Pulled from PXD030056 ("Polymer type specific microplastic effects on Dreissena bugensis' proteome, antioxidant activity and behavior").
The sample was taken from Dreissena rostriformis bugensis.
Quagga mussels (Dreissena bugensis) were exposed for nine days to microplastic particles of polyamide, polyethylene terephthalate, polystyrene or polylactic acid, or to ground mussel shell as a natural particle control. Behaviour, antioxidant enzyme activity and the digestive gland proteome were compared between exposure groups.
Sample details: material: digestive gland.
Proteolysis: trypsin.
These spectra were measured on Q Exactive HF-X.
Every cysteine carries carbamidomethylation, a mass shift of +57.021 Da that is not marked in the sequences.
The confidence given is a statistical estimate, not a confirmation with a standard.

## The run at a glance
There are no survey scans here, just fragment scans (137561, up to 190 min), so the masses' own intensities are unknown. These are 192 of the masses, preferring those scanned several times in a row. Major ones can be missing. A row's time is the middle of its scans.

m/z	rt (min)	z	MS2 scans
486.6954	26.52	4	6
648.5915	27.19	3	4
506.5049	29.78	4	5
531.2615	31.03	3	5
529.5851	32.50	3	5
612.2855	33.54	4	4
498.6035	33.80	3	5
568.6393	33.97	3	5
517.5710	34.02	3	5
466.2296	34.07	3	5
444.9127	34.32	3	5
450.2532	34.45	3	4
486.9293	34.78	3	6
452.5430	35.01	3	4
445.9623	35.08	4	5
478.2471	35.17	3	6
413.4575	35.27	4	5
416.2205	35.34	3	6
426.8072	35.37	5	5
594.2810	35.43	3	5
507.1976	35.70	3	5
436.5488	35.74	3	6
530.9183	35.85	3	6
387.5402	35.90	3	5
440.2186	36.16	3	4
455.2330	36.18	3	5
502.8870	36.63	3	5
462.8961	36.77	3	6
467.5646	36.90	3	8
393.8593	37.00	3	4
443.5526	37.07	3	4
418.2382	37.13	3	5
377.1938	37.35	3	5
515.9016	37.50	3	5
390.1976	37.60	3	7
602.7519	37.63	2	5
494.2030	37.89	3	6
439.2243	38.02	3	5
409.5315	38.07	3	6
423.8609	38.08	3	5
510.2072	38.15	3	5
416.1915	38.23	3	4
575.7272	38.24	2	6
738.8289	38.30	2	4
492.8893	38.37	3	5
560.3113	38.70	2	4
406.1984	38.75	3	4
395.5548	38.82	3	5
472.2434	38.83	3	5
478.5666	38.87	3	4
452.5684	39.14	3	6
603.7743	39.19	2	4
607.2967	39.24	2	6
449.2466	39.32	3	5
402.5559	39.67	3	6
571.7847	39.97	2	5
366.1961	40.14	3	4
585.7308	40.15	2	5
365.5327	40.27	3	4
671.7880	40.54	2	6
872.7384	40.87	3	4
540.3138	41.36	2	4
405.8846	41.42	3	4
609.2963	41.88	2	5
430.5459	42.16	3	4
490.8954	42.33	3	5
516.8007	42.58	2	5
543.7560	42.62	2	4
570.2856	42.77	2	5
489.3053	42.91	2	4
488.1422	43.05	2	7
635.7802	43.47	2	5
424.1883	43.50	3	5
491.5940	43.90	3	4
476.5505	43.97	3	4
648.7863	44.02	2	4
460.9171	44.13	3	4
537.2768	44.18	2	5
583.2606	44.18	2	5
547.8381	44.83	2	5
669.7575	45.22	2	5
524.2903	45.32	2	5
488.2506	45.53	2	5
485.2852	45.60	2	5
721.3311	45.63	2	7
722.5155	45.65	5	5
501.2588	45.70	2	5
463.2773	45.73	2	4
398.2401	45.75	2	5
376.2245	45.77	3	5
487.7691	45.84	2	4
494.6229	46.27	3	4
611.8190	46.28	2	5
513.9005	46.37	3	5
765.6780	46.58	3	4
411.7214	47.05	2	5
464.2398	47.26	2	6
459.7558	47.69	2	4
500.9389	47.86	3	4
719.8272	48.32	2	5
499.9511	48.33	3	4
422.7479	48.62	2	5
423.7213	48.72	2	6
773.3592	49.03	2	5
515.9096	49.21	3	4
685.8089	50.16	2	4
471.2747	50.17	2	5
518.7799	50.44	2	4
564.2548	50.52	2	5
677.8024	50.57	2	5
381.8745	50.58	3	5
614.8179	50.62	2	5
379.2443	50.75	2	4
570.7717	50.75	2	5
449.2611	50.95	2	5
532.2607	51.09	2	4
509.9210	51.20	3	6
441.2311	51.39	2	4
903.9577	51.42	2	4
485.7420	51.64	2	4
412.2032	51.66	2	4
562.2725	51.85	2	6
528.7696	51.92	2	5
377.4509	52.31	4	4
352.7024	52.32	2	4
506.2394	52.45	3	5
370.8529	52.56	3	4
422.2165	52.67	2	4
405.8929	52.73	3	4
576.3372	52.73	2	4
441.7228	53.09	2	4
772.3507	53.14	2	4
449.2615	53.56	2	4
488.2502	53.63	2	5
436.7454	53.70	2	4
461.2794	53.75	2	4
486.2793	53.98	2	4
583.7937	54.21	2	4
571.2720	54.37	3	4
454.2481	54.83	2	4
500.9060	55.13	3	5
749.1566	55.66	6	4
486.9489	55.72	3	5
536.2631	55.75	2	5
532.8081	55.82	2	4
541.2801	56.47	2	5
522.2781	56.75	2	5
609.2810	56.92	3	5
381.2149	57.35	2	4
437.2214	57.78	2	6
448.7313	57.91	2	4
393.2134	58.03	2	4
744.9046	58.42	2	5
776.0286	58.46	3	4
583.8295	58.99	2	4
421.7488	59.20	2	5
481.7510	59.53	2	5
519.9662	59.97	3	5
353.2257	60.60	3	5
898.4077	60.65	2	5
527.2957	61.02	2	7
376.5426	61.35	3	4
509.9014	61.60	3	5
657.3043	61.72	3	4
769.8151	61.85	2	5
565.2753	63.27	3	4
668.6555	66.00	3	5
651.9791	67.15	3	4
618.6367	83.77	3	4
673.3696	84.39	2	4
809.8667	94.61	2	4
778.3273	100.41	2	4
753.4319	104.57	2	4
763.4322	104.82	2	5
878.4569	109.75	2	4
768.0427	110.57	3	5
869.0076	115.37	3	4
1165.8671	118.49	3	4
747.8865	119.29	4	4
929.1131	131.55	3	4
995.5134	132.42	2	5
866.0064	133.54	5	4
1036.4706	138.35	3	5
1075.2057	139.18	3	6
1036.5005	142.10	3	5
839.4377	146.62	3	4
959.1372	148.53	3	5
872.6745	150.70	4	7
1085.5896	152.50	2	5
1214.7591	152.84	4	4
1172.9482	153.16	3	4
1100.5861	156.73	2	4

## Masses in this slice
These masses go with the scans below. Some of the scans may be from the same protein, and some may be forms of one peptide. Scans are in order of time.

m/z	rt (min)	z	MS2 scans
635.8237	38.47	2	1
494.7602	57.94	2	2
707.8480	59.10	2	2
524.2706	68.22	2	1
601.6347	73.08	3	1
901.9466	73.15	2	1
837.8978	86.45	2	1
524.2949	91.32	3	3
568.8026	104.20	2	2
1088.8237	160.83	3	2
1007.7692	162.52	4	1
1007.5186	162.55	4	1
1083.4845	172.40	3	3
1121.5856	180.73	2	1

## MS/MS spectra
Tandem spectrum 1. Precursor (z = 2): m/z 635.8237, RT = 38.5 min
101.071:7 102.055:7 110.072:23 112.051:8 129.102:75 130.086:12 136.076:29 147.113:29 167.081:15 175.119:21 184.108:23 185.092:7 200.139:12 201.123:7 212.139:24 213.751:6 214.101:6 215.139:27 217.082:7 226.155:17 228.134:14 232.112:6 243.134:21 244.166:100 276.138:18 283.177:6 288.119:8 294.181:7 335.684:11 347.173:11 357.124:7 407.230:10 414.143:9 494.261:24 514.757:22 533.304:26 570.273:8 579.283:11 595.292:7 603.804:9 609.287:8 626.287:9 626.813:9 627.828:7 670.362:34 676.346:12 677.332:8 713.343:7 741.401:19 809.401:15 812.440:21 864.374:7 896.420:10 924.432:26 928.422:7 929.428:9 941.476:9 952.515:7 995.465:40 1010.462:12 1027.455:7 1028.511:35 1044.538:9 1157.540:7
Annotated peaks: 175.119 [y1 +R], 533.304 [y5], 670.362 [y6 +H], 335.684 [y6²⁺], 741.401 [y7 +A], 812.440 [y8 +A], 941.476 [y9 +E], 1028.511 [y10 +S], 514.757 [y10²⁺], 1157.540 [y11 +E], 579.283 [y11²⁺], 243.134 [b2 +IE], 896.420 [b9], 995.465 [b10 +V], 570.273 [y11-H2O²⁺], 215.139 [a2], 626.813 [precursor-H2O²⁺], 288.119 [int. SEA], 102.055 [immonium E], 110.072 [immonium H]
Peptide: IESEAAHGTVTR [0.99]
From: Isocitrate dehydrogenase [NADP] (DPMN_100112, A0A9D4R7W7, Dreissena polymorpha)

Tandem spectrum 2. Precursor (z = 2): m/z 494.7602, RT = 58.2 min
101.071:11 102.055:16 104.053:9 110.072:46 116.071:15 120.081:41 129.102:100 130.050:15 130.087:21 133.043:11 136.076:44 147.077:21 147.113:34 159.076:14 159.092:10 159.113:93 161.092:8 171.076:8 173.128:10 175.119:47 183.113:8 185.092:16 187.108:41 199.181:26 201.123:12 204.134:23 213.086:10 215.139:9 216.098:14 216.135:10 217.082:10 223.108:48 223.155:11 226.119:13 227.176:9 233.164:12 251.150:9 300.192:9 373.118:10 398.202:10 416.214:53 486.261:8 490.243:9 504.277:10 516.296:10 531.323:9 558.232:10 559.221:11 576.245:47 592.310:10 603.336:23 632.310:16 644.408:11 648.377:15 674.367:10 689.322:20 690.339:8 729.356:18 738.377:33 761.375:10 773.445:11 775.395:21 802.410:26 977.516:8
Annotated peaks: 147.113 [y1 +K], 204.134 [y2 +G], 416.214 [y4 +PD], 576.245 [y5 +C], 689.322 [y6 +I], 802.410 [y7 +L], 187.108 [b2 +SV], 300.192 [b3 +L], 129.102 [y1-H2O], 130.087 [y1-NH3], 398.202 [y4-H2O], 558.232 [y5-H2O], 559.221 [y5-NH3], 159.113 [a2], 373.118 [int. CPD], 133.043 [immonium C(cam)]
Peptide: SVLICPDGK [0.99]
From: Isocitrate dehydrogenase [NADP] (DPMN_100112, A0A9D4R7W7, Dreissena polymorpha)

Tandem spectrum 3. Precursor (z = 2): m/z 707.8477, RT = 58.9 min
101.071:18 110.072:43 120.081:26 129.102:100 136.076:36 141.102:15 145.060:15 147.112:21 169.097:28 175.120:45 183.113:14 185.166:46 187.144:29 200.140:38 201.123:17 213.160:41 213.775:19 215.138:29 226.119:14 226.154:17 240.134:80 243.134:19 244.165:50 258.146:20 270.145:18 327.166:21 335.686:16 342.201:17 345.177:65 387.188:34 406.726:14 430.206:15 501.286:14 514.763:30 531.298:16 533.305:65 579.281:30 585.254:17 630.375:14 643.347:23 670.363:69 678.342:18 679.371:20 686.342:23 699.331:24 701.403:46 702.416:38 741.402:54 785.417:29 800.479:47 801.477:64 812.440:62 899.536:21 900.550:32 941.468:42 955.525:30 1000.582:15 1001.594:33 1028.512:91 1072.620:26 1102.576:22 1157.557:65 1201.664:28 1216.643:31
Compared with scan 1, this peptide measures about 144.05 Da heavier. Recurring here: scan 1's y6, y6²⁺, y7, y8, y10, y10²⁺, y11 and y11²⁺. Moved by the same mass: that scan's b2 to 387.188 (b3 here).
Annotated peaks: 175.120 [y1 +R], 533.305 [y5], 670.363 [y6 +H], 335.686 [y6²⁺], 741.402 [y7 +A], 812.440 [y8 +A], 406.726 [y8²⁺], 1028.512 [y10 +SE], 514.763 [y10²⁺], 1157.557 [y11 +E], 579.281 [y11²⁺], 145.060 [b1 +(carb)-T], 258.146 [b2 +I], 387.188 [b3 +E], 240.134 [b2-H2O], 585.254 [b5-H2O], 699.331 [precursor-NH3²⁺], 110.072 [immonium H]
Peptide: (carb)-TIESEAAHGTVTR [0.85]
From: Isocitrate dehydrogenase [NADP] (DPMN_100112, A0A9D4R7W7, Dreissena polymorpha)

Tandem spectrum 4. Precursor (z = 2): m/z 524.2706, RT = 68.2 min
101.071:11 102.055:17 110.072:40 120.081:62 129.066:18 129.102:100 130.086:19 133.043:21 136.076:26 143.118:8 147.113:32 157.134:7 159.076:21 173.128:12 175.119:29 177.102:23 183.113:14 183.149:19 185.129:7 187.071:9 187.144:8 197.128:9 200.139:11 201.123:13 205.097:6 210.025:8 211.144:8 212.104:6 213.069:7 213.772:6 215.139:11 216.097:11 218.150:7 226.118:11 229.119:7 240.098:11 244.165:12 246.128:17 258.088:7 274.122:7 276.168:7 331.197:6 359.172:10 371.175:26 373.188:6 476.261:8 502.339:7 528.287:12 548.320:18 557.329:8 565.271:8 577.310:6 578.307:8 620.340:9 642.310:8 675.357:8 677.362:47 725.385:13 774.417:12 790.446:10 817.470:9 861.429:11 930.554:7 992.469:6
Annotated peaks: 147.113 [y1 +K], 218.150 [y2 +A], 677.362 [y6], 790.446 [y7 +L], 258.088 [b2 +CP], 371.175 [b3 +L], 129.102 [y1-H2O], 130.086 [y1-NH3], 200.139 [y2-H2O], 201.123 [y2-NH3], 133.043 [a1], 359.172 [int. PFN], 120.081 [immonium F]
Peptide: CPLPFNTAK [0.95]
From: CSD domain-containing protein (DPMN_026573, A0A9D4LRK7, Dreissena polymorpha)

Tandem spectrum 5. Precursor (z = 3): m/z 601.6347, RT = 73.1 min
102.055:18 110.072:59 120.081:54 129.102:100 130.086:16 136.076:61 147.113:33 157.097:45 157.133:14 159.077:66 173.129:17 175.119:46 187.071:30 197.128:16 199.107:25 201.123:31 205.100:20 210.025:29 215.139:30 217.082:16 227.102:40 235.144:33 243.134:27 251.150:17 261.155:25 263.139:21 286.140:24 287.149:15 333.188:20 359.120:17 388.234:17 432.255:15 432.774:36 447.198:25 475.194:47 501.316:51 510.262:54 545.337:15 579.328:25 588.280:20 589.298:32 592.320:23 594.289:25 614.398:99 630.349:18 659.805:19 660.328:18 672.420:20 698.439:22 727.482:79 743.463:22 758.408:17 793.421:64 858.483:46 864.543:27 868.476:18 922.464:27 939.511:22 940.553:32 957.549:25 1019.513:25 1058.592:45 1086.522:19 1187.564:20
Annotated peaks: 147.113 [y1 +K], 672.420 [y6], 743.463 [y7 +A], 858.483 [y8 +D], 957.549 [y9 +V], 1058.592 [y10 +T], 579.328 [y11²⁺ +V], 187.071 [b2 +DA], 129.102 [y1-H2O], 130.086 [y1-NH3], 159.077 [a2]
Peptide: DATDDQVTVDAANAIRK [0.99]
From: Isocitrate dehydrogenase [NADP] (DPMN_100112, A0A9D4R7W7, Dreissena polymorpha)

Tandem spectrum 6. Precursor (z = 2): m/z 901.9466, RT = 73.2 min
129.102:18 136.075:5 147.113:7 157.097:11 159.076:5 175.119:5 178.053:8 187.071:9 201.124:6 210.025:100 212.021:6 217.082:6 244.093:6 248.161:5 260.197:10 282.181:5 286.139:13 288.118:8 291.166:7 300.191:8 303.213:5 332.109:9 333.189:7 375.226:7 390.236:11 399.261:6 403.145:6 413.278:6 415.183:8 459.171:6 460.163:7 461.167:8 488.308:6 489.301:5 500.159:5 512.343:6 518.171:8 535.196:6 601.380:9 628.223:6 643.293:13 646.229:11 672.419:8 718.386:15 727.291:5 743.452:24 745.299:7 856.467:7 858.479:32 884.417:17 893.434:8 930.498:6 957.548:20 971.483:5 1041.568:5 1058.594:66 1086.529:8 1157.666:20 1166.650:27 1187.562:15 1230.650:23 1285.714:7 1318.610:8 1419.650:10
The same neutral mass as scan 5, at another charge and at about the same time. The peaks in common include scan 5's b2, y1, y6, y7, y8, y9 and y10.
Annotated peaks: 147.113 [y1 +K], 303.213 [y2 +R], 601.380 [y5 +NAI], 672.419 [y6 +A], 743.452 [y7 +A], 858.479 [y8 +D], 957.548 [y9 +V], 1058.594 [y10 +T], 1157.666 [y11 +V], 1285.714 [y12 +Q], 187.071 [b2 +DA], 288.118 [b3 +T], 403.145 [b4 +D], 518.171 [b5 +D], 646.229 [b6 +Q], 745.299 [b7 +V], 129.102 [y1-H2O], 1041.568 [y10-NH3], 500.159 [b5-H2O], 628.223 [b6-H2O], 727.291 [b7-H2O], 159.076 [a2], 893.434 [precursor-NH3²⁺], 282.181 [int. VTV-H2O], 286.139 [int. VDA], 300.191 [int. VTV], 332.109 [int. TDD], 460.163 [int. TDDQ]
Peptide: DATDDQVTVDAANAIRK [0.99]
From: Isocitrate dehydrogenase [NADP] (DPMN_100112, A0A9D4R7W7, Dreissena polymorpha)

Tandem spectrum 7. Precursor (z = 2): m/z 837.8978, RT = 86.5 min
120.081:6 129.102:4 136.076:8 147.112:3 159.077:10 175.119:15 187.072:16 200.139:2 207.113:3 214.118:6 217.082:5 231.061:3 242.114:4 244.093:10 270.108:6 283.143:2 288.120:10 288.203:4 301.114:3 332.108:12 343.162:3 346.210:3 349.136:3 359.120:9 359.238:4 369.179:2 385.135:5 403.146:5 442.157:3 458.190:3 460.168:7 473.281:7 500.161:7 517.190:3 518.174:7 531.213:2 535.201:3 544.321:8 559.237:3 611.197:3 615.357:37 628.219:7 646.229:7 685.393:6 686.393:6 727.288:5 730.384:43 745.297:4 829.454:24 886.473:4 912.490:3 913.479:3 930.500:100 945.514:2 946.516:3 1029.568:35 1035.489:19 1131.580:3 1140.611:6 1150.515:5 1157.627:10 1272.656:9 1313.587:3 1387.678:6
Compared with scan 6, the neutral mass is about 128.10 Da lighter. Recurring here: scan 6's b2, b3, b4, b5, b6 and b7. Moved by the same mass: that scan's y2 to 175.119 (y1 here), y5 to 473.281 (y4 here), y6 to 544.321 (y5 here), y7 to 615.357 (y6 here), y8 to 730.384 (y7 here).
Annotated peaks: 175.119 [y1 +R], 288.203 [y2 +I], 359.238 [y3 +A], 473.281 [y4 +N], 544.321 [y5 +A], 615.357 [y6 +A], 730.384 [y7 +D], 829.454 [y8 +V], 930.500 [y9 +T], 1029.568 [y10 +V], 1157.627 [y11 +Q], 1272.656 [y12 +D], 1387.678 [y13 +D], 187.072 [b2 +DA], 288.120 [b3 +T], 403.146 [b4 +D], 518.174 [b5 +D], 646.229 [b6 +Q], 745.297 [b7 +V], 912.490 [y9-H2O], 913.479 [y9-NH3], 1140.611 [y11-NH3], 270.108 [b3-H2O], 385.135 [b4-H2O], 500.161 [b5-H2O], 628.219 [b6-H2O], 727.288 [b7-H2O], 159.077 [a2], 217.082 [int. TD], 231.061 [int. DD], 244.093 [int. DQ], 332.108 [int. TDD], 343.162 [int. DQV], 359.120 [int. DDQ], 458.190 [int. DDQV], 460.168 [int. TDDQ]
Peptide: DATDDQVTVDAANAIR [0.99]
From: Isocitrate dehydrogenase [NADP] (DPMN_100112, A0A9D4R7W7, Dreissena polymorpha)

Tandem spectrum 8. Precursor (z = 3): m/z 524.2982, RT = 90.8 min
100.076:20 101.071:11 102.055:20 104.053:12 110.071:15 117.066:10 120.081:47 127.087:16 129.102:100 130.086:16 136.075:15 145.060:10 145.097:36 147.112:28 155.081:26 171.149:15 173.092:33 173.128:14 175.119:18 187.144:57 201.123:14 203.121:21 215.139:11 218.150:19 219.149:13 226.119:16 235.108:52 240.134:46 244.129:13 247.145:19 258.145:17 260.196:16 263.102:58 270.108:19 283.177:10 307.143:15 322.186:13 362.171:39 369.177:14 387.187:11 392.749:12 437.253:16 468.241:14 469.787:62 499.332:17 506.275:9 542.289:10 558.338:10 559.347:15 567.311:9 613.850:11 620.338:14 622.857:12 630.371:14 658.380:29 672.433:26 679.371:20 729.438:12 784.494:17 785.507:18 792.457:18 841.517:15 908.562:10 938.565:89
Annotated peaks: 147.112 [y1 +K], 260.196 [y2 +I], 784.494 [y7], 392.749 [y7²⁺], 841.517 [y8 +G], 938.565 [y9 +P], 469.787 [y9²⁺], 173.092 [b2 +AT], 129.102 [y1-H2O], 130.086 [y1-NH3], 155.081 [b2-H2O], 270.108 [b3-H2O], 145.097 [a2], 283.177 [int. PGK], 362.171 [int. DFV], 437.253 [int. PGPGK], 102.055 [immonium E], 120.081 [immonium F]
Peptide: ATDFVVPGPGKLEIK [0.90]
From: Isocitrate dehydrogenase [NADP] (DPMN_100112, A0A9D4R7W7, Dreissena polymorpha)
Apparently also in the isolation window: GSLAESDKIILEVAK/3 at m/z 524.97, with 145.060 [b2], 218.150 [y2], 258.145 [b3], 559.347 [y5], 672.433 [y6], 785.507 [y7]

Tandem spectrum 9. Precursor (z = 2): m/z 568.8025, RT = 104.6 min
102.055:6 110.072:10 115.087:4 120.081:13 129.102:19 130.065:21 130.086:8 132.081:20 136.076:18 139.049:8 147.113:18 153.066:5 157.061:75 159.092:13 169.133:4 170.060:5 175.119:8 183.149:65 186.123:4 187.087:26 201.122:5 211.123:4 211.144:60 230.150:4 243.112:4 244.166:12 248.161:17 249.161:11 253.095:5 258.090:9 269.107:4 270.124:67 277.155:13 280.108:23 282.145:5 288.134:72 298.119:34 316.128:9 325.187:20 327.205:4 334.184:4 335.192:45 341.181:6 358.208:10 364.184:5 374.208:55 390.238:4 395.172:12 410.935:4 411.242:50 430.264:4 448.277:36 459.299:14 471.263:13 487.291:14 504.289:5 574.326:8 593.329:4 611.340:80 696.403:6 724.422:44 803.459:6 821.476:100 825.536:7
Annotated peaks: 147.113 [y1 +K], 248.161 [y2 +T], 335.192 [y3 +S], 448.277 [y4 +L], 611.340 [y5 +Y], 724.422 [y6 +L], 821.476 [y7 +P], 411.242 [y7²⁺], 316.128 [b2 +EW], 129.102 [y1-H2O], 130.086 [y1-NH3], 230.150 [y2-H2O], 430.264 [y4-H2O], 593.329 [y5-H2O], 803.459 [y7-H2O], 298.119 [b2-H2O], 395.172 [b3-H2O], 102.055 [a1], 288.134 [a2], 183.149 [int. PL-CO], 201.122 [int. LS], 211.144 [int. PL], 249.161 [int. LY-CO], 277.155 [int. LY], 364.184 [int. YLS], 374.208 [int. PLY], 390.238 [int. LYL], 487.291 [int. PLYL], 574.326 [int. PLYLS], 136.076 [immonium Y], 159.092 [immonium W]
Peptide: EWPLYLSTK [0.99]
From: Isocitrate dehydrogenase [NADP] (DPMN_100112, A0A9D4R7W7, Dreissena polymorpha)

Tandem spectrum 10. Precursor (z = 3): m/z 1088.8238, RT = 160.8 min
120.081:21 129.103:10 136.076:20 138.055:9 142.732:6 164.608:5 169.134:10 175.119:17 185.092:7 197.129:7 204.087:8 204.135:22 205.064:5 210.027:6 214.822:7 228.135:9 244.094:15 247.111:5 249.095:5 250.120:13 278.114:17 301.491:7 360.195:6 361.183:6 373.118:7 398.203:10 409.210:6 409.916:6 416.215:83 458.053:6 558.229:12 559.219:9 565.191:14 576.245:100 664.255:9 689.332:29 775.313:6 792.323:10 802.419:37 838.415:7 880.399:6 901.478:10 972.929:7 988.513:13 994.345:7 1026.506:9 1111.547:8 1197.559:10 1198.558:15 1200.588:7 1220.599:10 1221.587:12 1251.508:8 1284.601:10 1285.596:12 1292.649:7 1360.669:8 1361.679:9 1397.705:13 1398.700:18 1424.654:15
Against scan 2, this peptide measures about 2275.94 Da heavier. Recurring here: scan 2's y2, y4, y5, y6 and y7.
Annotated peaks: 204.135 [y2 +GK], 416.215 [y4 +PD], 576.245 [y5 +C], 689.332 [y6 +I], 802.419 [y7 +L], 901.478 [y8 +V], 988.513 [y9 +S], 1220.599 [y11 +MT], 1424.654 [y13 +GM(ox)], 278.114 [b2 +NY], 565.191 [b5 +DGD], 664.255 [b6 +V], 792.323 [b7 +Q], 1251.508 [b12], 129.103 [y1-H2O], 398.203 [y4-H2O], 558.229 [y5-H2O], 559.219 [y5-NH3], 1360.669 [y13-CH4SO], 250.120 [a2], 205.064 [int. GM(ox)], 228.135 [int. VQ], 373.118 [int. CPD], 120.081 [immonium F], 136.076 [immonium Y], 1361.679 [y13-CH4SO+i]
Peptide: NYDGDVQSDSVAQGFGSLGM(ox)MTSVLICPDGK [0.85]; else NYDGDVQSDSVAQGFGSLGMM(ox)TSVLICPDGK [0.05]
From: Isocitrate dehydrogenase [NADP] (DPMN_100112, A0A9D4R7W7, Dreissena polymorpha)

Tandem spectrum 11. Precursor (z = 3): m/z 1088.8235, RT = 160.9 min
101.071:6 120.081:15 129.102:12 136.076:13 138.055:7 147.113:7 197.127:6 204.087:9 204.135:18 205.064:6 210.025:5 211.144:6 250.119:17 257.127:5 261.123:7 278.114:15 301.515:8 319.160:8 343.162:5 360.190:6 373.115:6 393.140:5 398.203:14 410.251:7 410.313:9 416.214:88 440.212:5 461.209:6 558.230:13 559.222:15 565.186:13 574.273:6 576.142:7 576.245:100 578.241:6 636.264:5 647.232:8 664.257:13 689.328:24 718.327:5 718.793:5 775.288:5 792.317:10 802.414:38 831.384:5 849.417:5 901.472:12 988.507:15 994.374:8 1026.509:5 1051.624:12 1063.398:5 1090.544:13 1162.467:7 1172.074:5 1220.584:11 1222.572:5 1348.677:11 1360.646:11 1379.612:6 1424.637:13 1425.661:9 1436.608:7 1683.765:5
Same precursor as scan 10 and at about the same time. The peaks in common include scan 10's y2, y4, y5, y6, y7, y8, y9 and y11.
Annotated peaks: 147.113 [y1 +K], 204.135 [y2 +G], 319.160 [y3 +D], 416.214 [y4 +P], 576.245 [y5 +C], 689.328 [y6 +I], 802.414 [y7 +L], 901.472 [y8 +V], 988.507 [y9 +S], 1220.584 [y11 +MT], 278.114 [b2 +NY], 393.140 [b3 +D], 565.186 [b5 +GD], 664.257 [b6 +V], 792.317 [b7 +Q], 994.374 [b9 +SD], 1436.608 [b14], 129.102 [y1-H2O], 398.203 [y4-H2O], 558.230 [y5-H2O], 559.222 [y5-NH3], 647.232 [b6-NH3], 775.288 [b7-NH3], 1063.398 [b10-H2O], 1162.467 [b11-H2O], 250.119 [a2], 636.264 [a6], 205.064 [int. GM(ox)], 257.127 [int. AQG], 343.162 [int. DVQ], 373.115 [int. CPD], 101.071 [immonium Q], 120.081 [immonium F], 136.076 [immonium Y]
Peptide: NYDGDVQSDSVAQGFGSLGM(ox)MTSVLICPDGK [0.80]; else NYDGDVQSDSVAQGFGSLGMM(ox)TSVLICPDGK [0.15]
From: Isocitrate dehydrogenase [NADP] (DPMN_100112, A0A9D4R7W7, Dreissena polymorpha)

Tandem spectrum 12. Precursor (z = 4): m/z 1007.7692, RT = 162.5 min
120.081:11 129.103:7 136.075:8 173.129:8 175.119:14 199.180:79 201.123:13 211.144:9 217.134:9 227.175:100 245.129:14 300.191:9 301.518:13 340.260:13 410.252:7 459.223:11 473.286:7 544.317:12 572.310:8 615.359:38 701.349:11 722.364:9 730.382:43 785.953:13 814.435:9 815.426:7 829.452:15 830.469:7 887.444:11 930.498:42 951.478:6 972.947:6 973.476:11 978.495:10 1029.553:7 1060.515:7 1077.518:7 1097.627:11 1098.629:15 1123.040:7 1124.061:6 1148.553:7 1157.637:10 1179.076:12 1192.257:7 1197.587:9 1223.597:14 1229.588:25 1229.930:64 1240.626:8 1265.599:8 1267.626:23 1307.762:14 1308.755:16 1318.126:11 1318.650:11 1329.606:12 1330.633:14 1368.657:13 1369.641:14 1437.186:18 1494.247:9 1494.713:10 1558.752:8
Annotated peaks: 175.119 [y1 +R], 473.286 [y4 +NAI], 544.317 [y5 +A], 615.359 [y6 +A], 730.382 [y7 +D], 829.452 [y8 +V], 930.498 [y9 +T], 1029.553 [y10 +V], 1157.637 [y11 +Q], 1179.076 [y22²⁺], 1318.126 [y24²⁺ +YD], 1368.657 [y25²⁺ +T], 1437.186 [y26²⁺ +H], 1229.588 [y33³⁺], 227.175 [b2 +LI], 340.260 [b3 +L], 199.180 [a2], 173.129 [int. VT-CO], 201.123 [int. VT], 211.144 [int. LP], 217.134 [int. PF-CO], 245.129 [int. PF], 300.191 [int. VTV], 459.223 [int. PFVD], 572.310 [int. PFVDL], 701.349 [int. PFVDLE], 120.081 [immonium F], 136.075 [immonium Y], 1229.930 [y33³⁺+i]
Peptide: LILPFVDLELHTYDLGIENRDATDDQVTVDAANAIR with an M+2 precursor [0.90]
From: Isocitrate dehydrogenase [NADP] (DPMN_100112, A0A9D4R7W7, Dreissena polymorpha)

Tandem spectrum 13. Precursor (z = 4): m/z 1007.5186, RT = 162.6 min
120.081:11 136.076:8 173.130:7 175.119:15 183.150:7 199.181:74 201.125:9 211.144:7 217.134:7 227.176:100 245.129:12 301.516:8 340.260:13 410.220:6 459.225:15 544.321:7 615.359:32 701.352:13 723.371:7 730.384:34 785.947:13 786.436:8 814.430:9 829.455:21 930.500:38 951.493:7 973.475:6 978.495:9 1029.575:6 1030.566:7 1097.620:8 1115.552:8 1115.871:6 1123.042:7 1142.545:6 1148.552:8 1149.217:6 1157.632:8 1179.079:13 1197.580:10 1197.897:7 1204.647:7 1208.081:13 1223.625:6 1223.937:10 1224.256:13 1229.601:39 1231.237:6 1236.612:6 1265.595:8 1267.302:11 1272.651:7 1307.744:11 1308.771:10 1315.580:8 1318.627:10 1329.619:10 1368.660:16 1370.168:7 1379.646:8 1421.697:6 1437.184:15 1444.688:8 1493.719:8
Annotated peaks: 175.119 [y1 +R], 544.321 [y5], 615.359 [y6 +A], 730.384 [y7 +D], 829.455 [y8 +V], 930.500 [y9 +T], 1029.575 [y10 +V], 1157.632 [y11 +Q], 1272.651 [y12 +D], 1179.079 [y22²⁺], 1236.612 [y23²⁺ +D], 1368.660 [y25²⁺ +TY], 1437.184 [y26²⁺ +H], 1493.719 [y27²⁺ +L], 1229.601 [y33³⁺], 1267.302 [y34³⁺ +L], 227.176 [b2 +LI], 340.260 [b3 +L], 199.181 [a2], 173.130 [int. VT-CO], 183.150 [int. LP-CO], 201.125 [int. VT], 211.144 [int. LP], 217.134 [int. PF-CO], 245.129 [int. PF], 459.225 [int. PFVD], 701.352 [int. PFVDLE], 120.081 [immonium F], 136.076 [immonium Y]
Peptide: LILPFVDLELHTYDLGIENRDATDDQVTVDAANAIR with an M+1 precursor [0.90]
From: Isocitrate dehydrogenase [NADP] (DPMN_100112, A0A9D4R7W7, Dreissena polymorpha)

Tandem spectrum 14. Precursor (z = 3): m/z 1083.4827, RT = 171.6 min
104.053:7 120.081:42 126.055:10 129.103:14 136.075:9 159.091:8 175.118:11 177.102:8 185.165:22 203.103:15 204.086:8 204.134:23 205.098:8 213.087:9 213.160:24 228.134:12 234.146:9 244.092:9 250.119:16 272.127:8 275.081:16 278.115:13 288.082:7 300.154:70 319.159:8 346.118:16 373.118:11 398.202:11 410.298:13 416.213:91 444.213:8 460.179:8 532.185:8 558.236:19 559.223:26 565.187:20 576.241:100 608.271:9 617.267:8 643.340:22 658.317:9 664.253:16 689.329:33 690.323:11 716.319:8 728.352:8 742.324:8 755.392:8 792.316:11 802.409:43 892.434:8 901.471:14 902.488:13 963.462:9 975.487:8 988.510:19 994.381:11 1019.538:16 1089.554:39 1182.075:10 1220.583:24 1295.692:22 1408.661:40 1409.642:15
Against scan 10, the neutral mass is about 16.02 Da lighter. Recurring here: scan 10's y2, y4, y5, y6, y7, y8, y9 and y11. Moved by the same mass: scan 10's y13 to 1408.661.
Annotated peaks: 204.134 [y2 +GK], 319.159 [y3 +D], 416.213 [y4 +P], 576.241 [y5 +C], 689.329 [y6 +I], 802.409 [y7 +L], 901.471 [y8 +V], 988.510 [y9 +S], 1089.554 [y10 +T], 1220.583 [y11 +M], 1408.661 [y13 +GM], 278.115 [b2 +NY], 565.187 [b5 +DGD], 664.253 [b6 +V], 792.316 [b7 +Q], 994.381 [b9 +SD], 129.103 [y1-H2O], 398.202 [y4-H2O], 558.236 [y5-H2O], 559.223 [y5-NH3], 250.119 [a2], 177.102 [int. GF-CO], 185.165 [int. VL-CO], 205.098 [int. GF], 213.087 [int. PD], 213.160 [int. VL], 228.134 [int. VQ], 288.082 [int. DGD], 373.118 [int. CPD], 104.053 [immonium M], 120.081 [immonium F], 136.075 [immonium Y]
Peptide: NYDGDVQSDSVAQGFGSLGMMTSVLICPDGK [0.90]
From: Isocitrate dehydrogenase [NADP] (DPMN_100112, A0A9D4R7W7, Dreissena polymorpha)

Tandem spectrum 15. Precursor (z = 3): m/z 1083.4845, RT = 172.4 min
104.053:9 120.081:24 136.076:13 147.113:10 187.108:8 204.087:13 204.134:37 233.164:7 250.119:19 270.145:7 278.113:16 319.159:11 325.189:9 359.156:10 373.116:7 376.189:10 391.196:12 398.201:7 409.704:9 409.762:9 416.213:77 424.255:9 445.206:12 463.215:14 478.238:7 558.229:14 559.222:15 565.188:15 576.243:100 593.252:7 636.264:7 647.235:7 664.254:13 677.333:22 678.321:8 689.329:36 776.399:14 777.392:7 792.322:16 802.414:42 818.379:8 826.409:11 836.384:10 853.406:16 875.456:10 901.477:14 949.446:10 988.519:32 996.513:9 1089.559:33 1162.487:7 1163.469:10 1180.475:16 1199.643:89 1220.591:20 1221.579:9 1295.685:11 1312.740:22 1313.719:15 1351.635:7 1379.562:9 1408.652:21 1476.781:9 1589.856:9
Same precursor as scan 14. Shared peaks include that scan's y5, y6, y7, y8, y9, y10, y11 and y13.
Annotated peaks: 147.113 [y1 +K], 204.134 [y2 +G], 319.159 [y3 +D], 416.213 [y4 +P], 576.243 [y5 +C], 689.329 [y6 +I], 802.414 [y7 +L], 901.477 [y8 +V], 988.519 [y9 +S], 1089.559 [y10 +T], 1220.591 [y11 +M], 1351.635 [y12 +M], 1408.652 [y13 +G], 278.113 [b2 +NY], 565.188 [b5 +DGD], 664.254 [b6 +V], 792.322 [b7 +Q], 1180.475 [b11], 1379.562 [b13 +AQ], 187.108 [y2-NH3], 398.201 [y4-H2O], 558.229 [y5-H2O], 559.222 [y5-NH3], 647.235 [b6-NH3], 250.119 [a2], 636.264 [a6], 373.116 [int. CPD], 104.053 [immonium M], 120.081 [immonium F], 136.076 [immonium Y]
Peptide: NYDGDVQSDSVAQGFGSLGMMTSVLICPDGK [0.99]
From: Isocitrate dehydrogenase [NADP] (DPMN_100112, A0A9D4R7W7, Dreissena polymorpha)

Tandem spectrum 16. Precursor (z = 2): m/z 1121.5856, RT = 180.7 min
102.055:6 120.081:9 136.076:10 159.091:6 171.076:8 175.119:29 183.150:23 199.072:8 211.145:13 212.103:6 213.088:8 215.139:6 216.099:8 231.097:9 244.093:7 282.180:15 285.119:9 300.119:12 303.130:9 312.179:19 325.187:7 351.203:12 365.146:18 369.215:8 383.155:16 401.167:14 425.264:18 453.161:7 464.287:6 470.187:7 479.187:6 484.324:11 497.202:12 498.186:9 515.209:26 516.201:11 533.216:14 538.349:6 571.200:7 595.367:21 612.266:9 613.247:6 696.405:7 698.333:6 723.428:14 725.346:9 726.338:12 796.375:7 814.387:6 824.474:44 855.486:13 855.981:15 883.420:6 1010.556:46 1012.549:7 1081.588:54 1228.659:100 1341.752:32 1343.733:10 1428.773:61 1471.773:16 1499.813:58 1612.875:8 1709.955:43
Annotated peaks: 175.119 [y1 +R], 312.179 [y2 +H], 425.264 [y3 +L], 538.349 [y4 +L], 595.367 [y5 +G], 723.428 [y6 +Q], 824.474 [y7 +T], 1010.556 [y8 +W], 1081.588 [y9 +A], 1228.659 [y10 +F], 1341.752 [y11 +I], 1428.773 [y12 +S], 1499.813 [y13 +A], 1612.875 [y14 +I], 1709.955 [y15 +P], 855.486 [y15²⁺], 231.097 [b2 +ET], 533.216 [b5 +STN], 814.387 [b8 +PIA], 213.088 [b2-H2O], 300.119 [b3-H2O], 401.167 [b4-H2O], 515.209 [b5-H2O], 516.201 [b5-NH3], 612.266 [b6-H2O], 613.247 [b6-NH3], 725.346 [b7-H2O], 726.338 [b7-NH3], 796.375 [b8-H2O], 883.420 [b9-H2O], 102.055 [a1], 183.150 [int. PI-CO], 211.145 [int. PI], 212.103 [int. NP], 216.099 [int. TN], 282.180 [int. PIA], 285.119 [int. STN-H2O], 303.130 [int. STN], 325.187 [int. NPI], 369.215 [int. PIAS], 120.081 [immonium F], 159.091 [immonium W], 855.981 [y15²⁺+i]
Peptide: ETSTNPIASIFAWTQGLLHR [0.99]
From: Isocitrate dehydrogenase [NADP] (DPMN_100112, A0A9D4R7W7, Dreissena polymorpha)

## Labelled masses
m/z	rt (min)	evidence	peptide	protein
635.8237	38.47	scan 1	IESEAAHGTVTR	Isocitrate dehydrogenase [NADP] (A0A9D4R7W7)
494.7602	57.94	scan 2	SVLICPDGK	Isocitrate dehydrogenase [NADP] (A0A9D4R7W7)
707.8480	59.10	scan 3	(carb)-TIESEAAHGTVTR	Isocitrate dehydrogenase [NADP] (A0A9D4R7W7)
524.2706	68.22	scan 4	CPLPFNTAK	CSD domain-containing protein (A0A9D4LRK7)
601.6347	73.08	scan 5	DATDDQVTVDAANAIRK	Isocitrate dehydrogenase [NADP] (A0A9D4R7W7)
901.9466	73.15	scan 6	DATDDQVTVDAANAIRK	Isocitrate dehydrogenase [NADP] (A0A9D4R7W7)
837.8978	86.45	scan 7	DATDDQVTVDAANAIR	Isocitrate dehydrogenase [NADP] (A0A9D4R7W7)
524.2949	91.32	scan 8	ATDFVVPGPGKLEIK	Isocitrate dehydrogenase [NADP] (A0A9D4R7W7)
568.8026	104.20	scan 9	EWPLYLSTK	Isocitrate dehydrogenase [NADP] (A0A9D4R7W7)
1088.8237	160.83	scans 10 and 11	NYDGDVQSDSVAQGFGSLGM(ox)MTSVLICPDGK (site uncertain)	Isocitrate dehydrogenase [NADP] (A0A9D4R7W7)
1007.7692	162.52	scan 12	LILPFVDLELHTYDLGIENRDATDDQVTVDAANAIR with an M+2 precursor	Isocitrate dehydrogenase [NADP] (A0A9D4R7W7)
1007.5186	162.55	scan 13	LILPFVDLELHTYDLGIENRDATDDQVTVDAANAIR with an M+1 precursor	Isocitrate dehydrogenase [NADP] (A0A9D4R7W7)
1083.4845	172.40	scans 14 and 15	NYDGDVQSDSVAQGFGSLGMMTSVLICPDGK	Isocitrate dehydrogenase [NADP] (A0A9D4R7W7)
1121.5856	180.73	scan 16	ETSTNPIASIFAWTQGLLHR	Isocitrate dehydrogenase [NADP] (A0A9D4R7W7)

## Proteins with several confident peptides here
- Scans 1, 2, 3, 5, 6, 7, 8, 9, 10, 11, 12, 13, 14, 15 and 16: 10 peptides of Isocitrate dehydrogenase [NADP] (DPMN_100112, A0A9D4R7W7, Dreissena polymorpha). These scans cover residues 18-54, 129-143, 192-200, 259-302 and 312-331 of its 399 residues.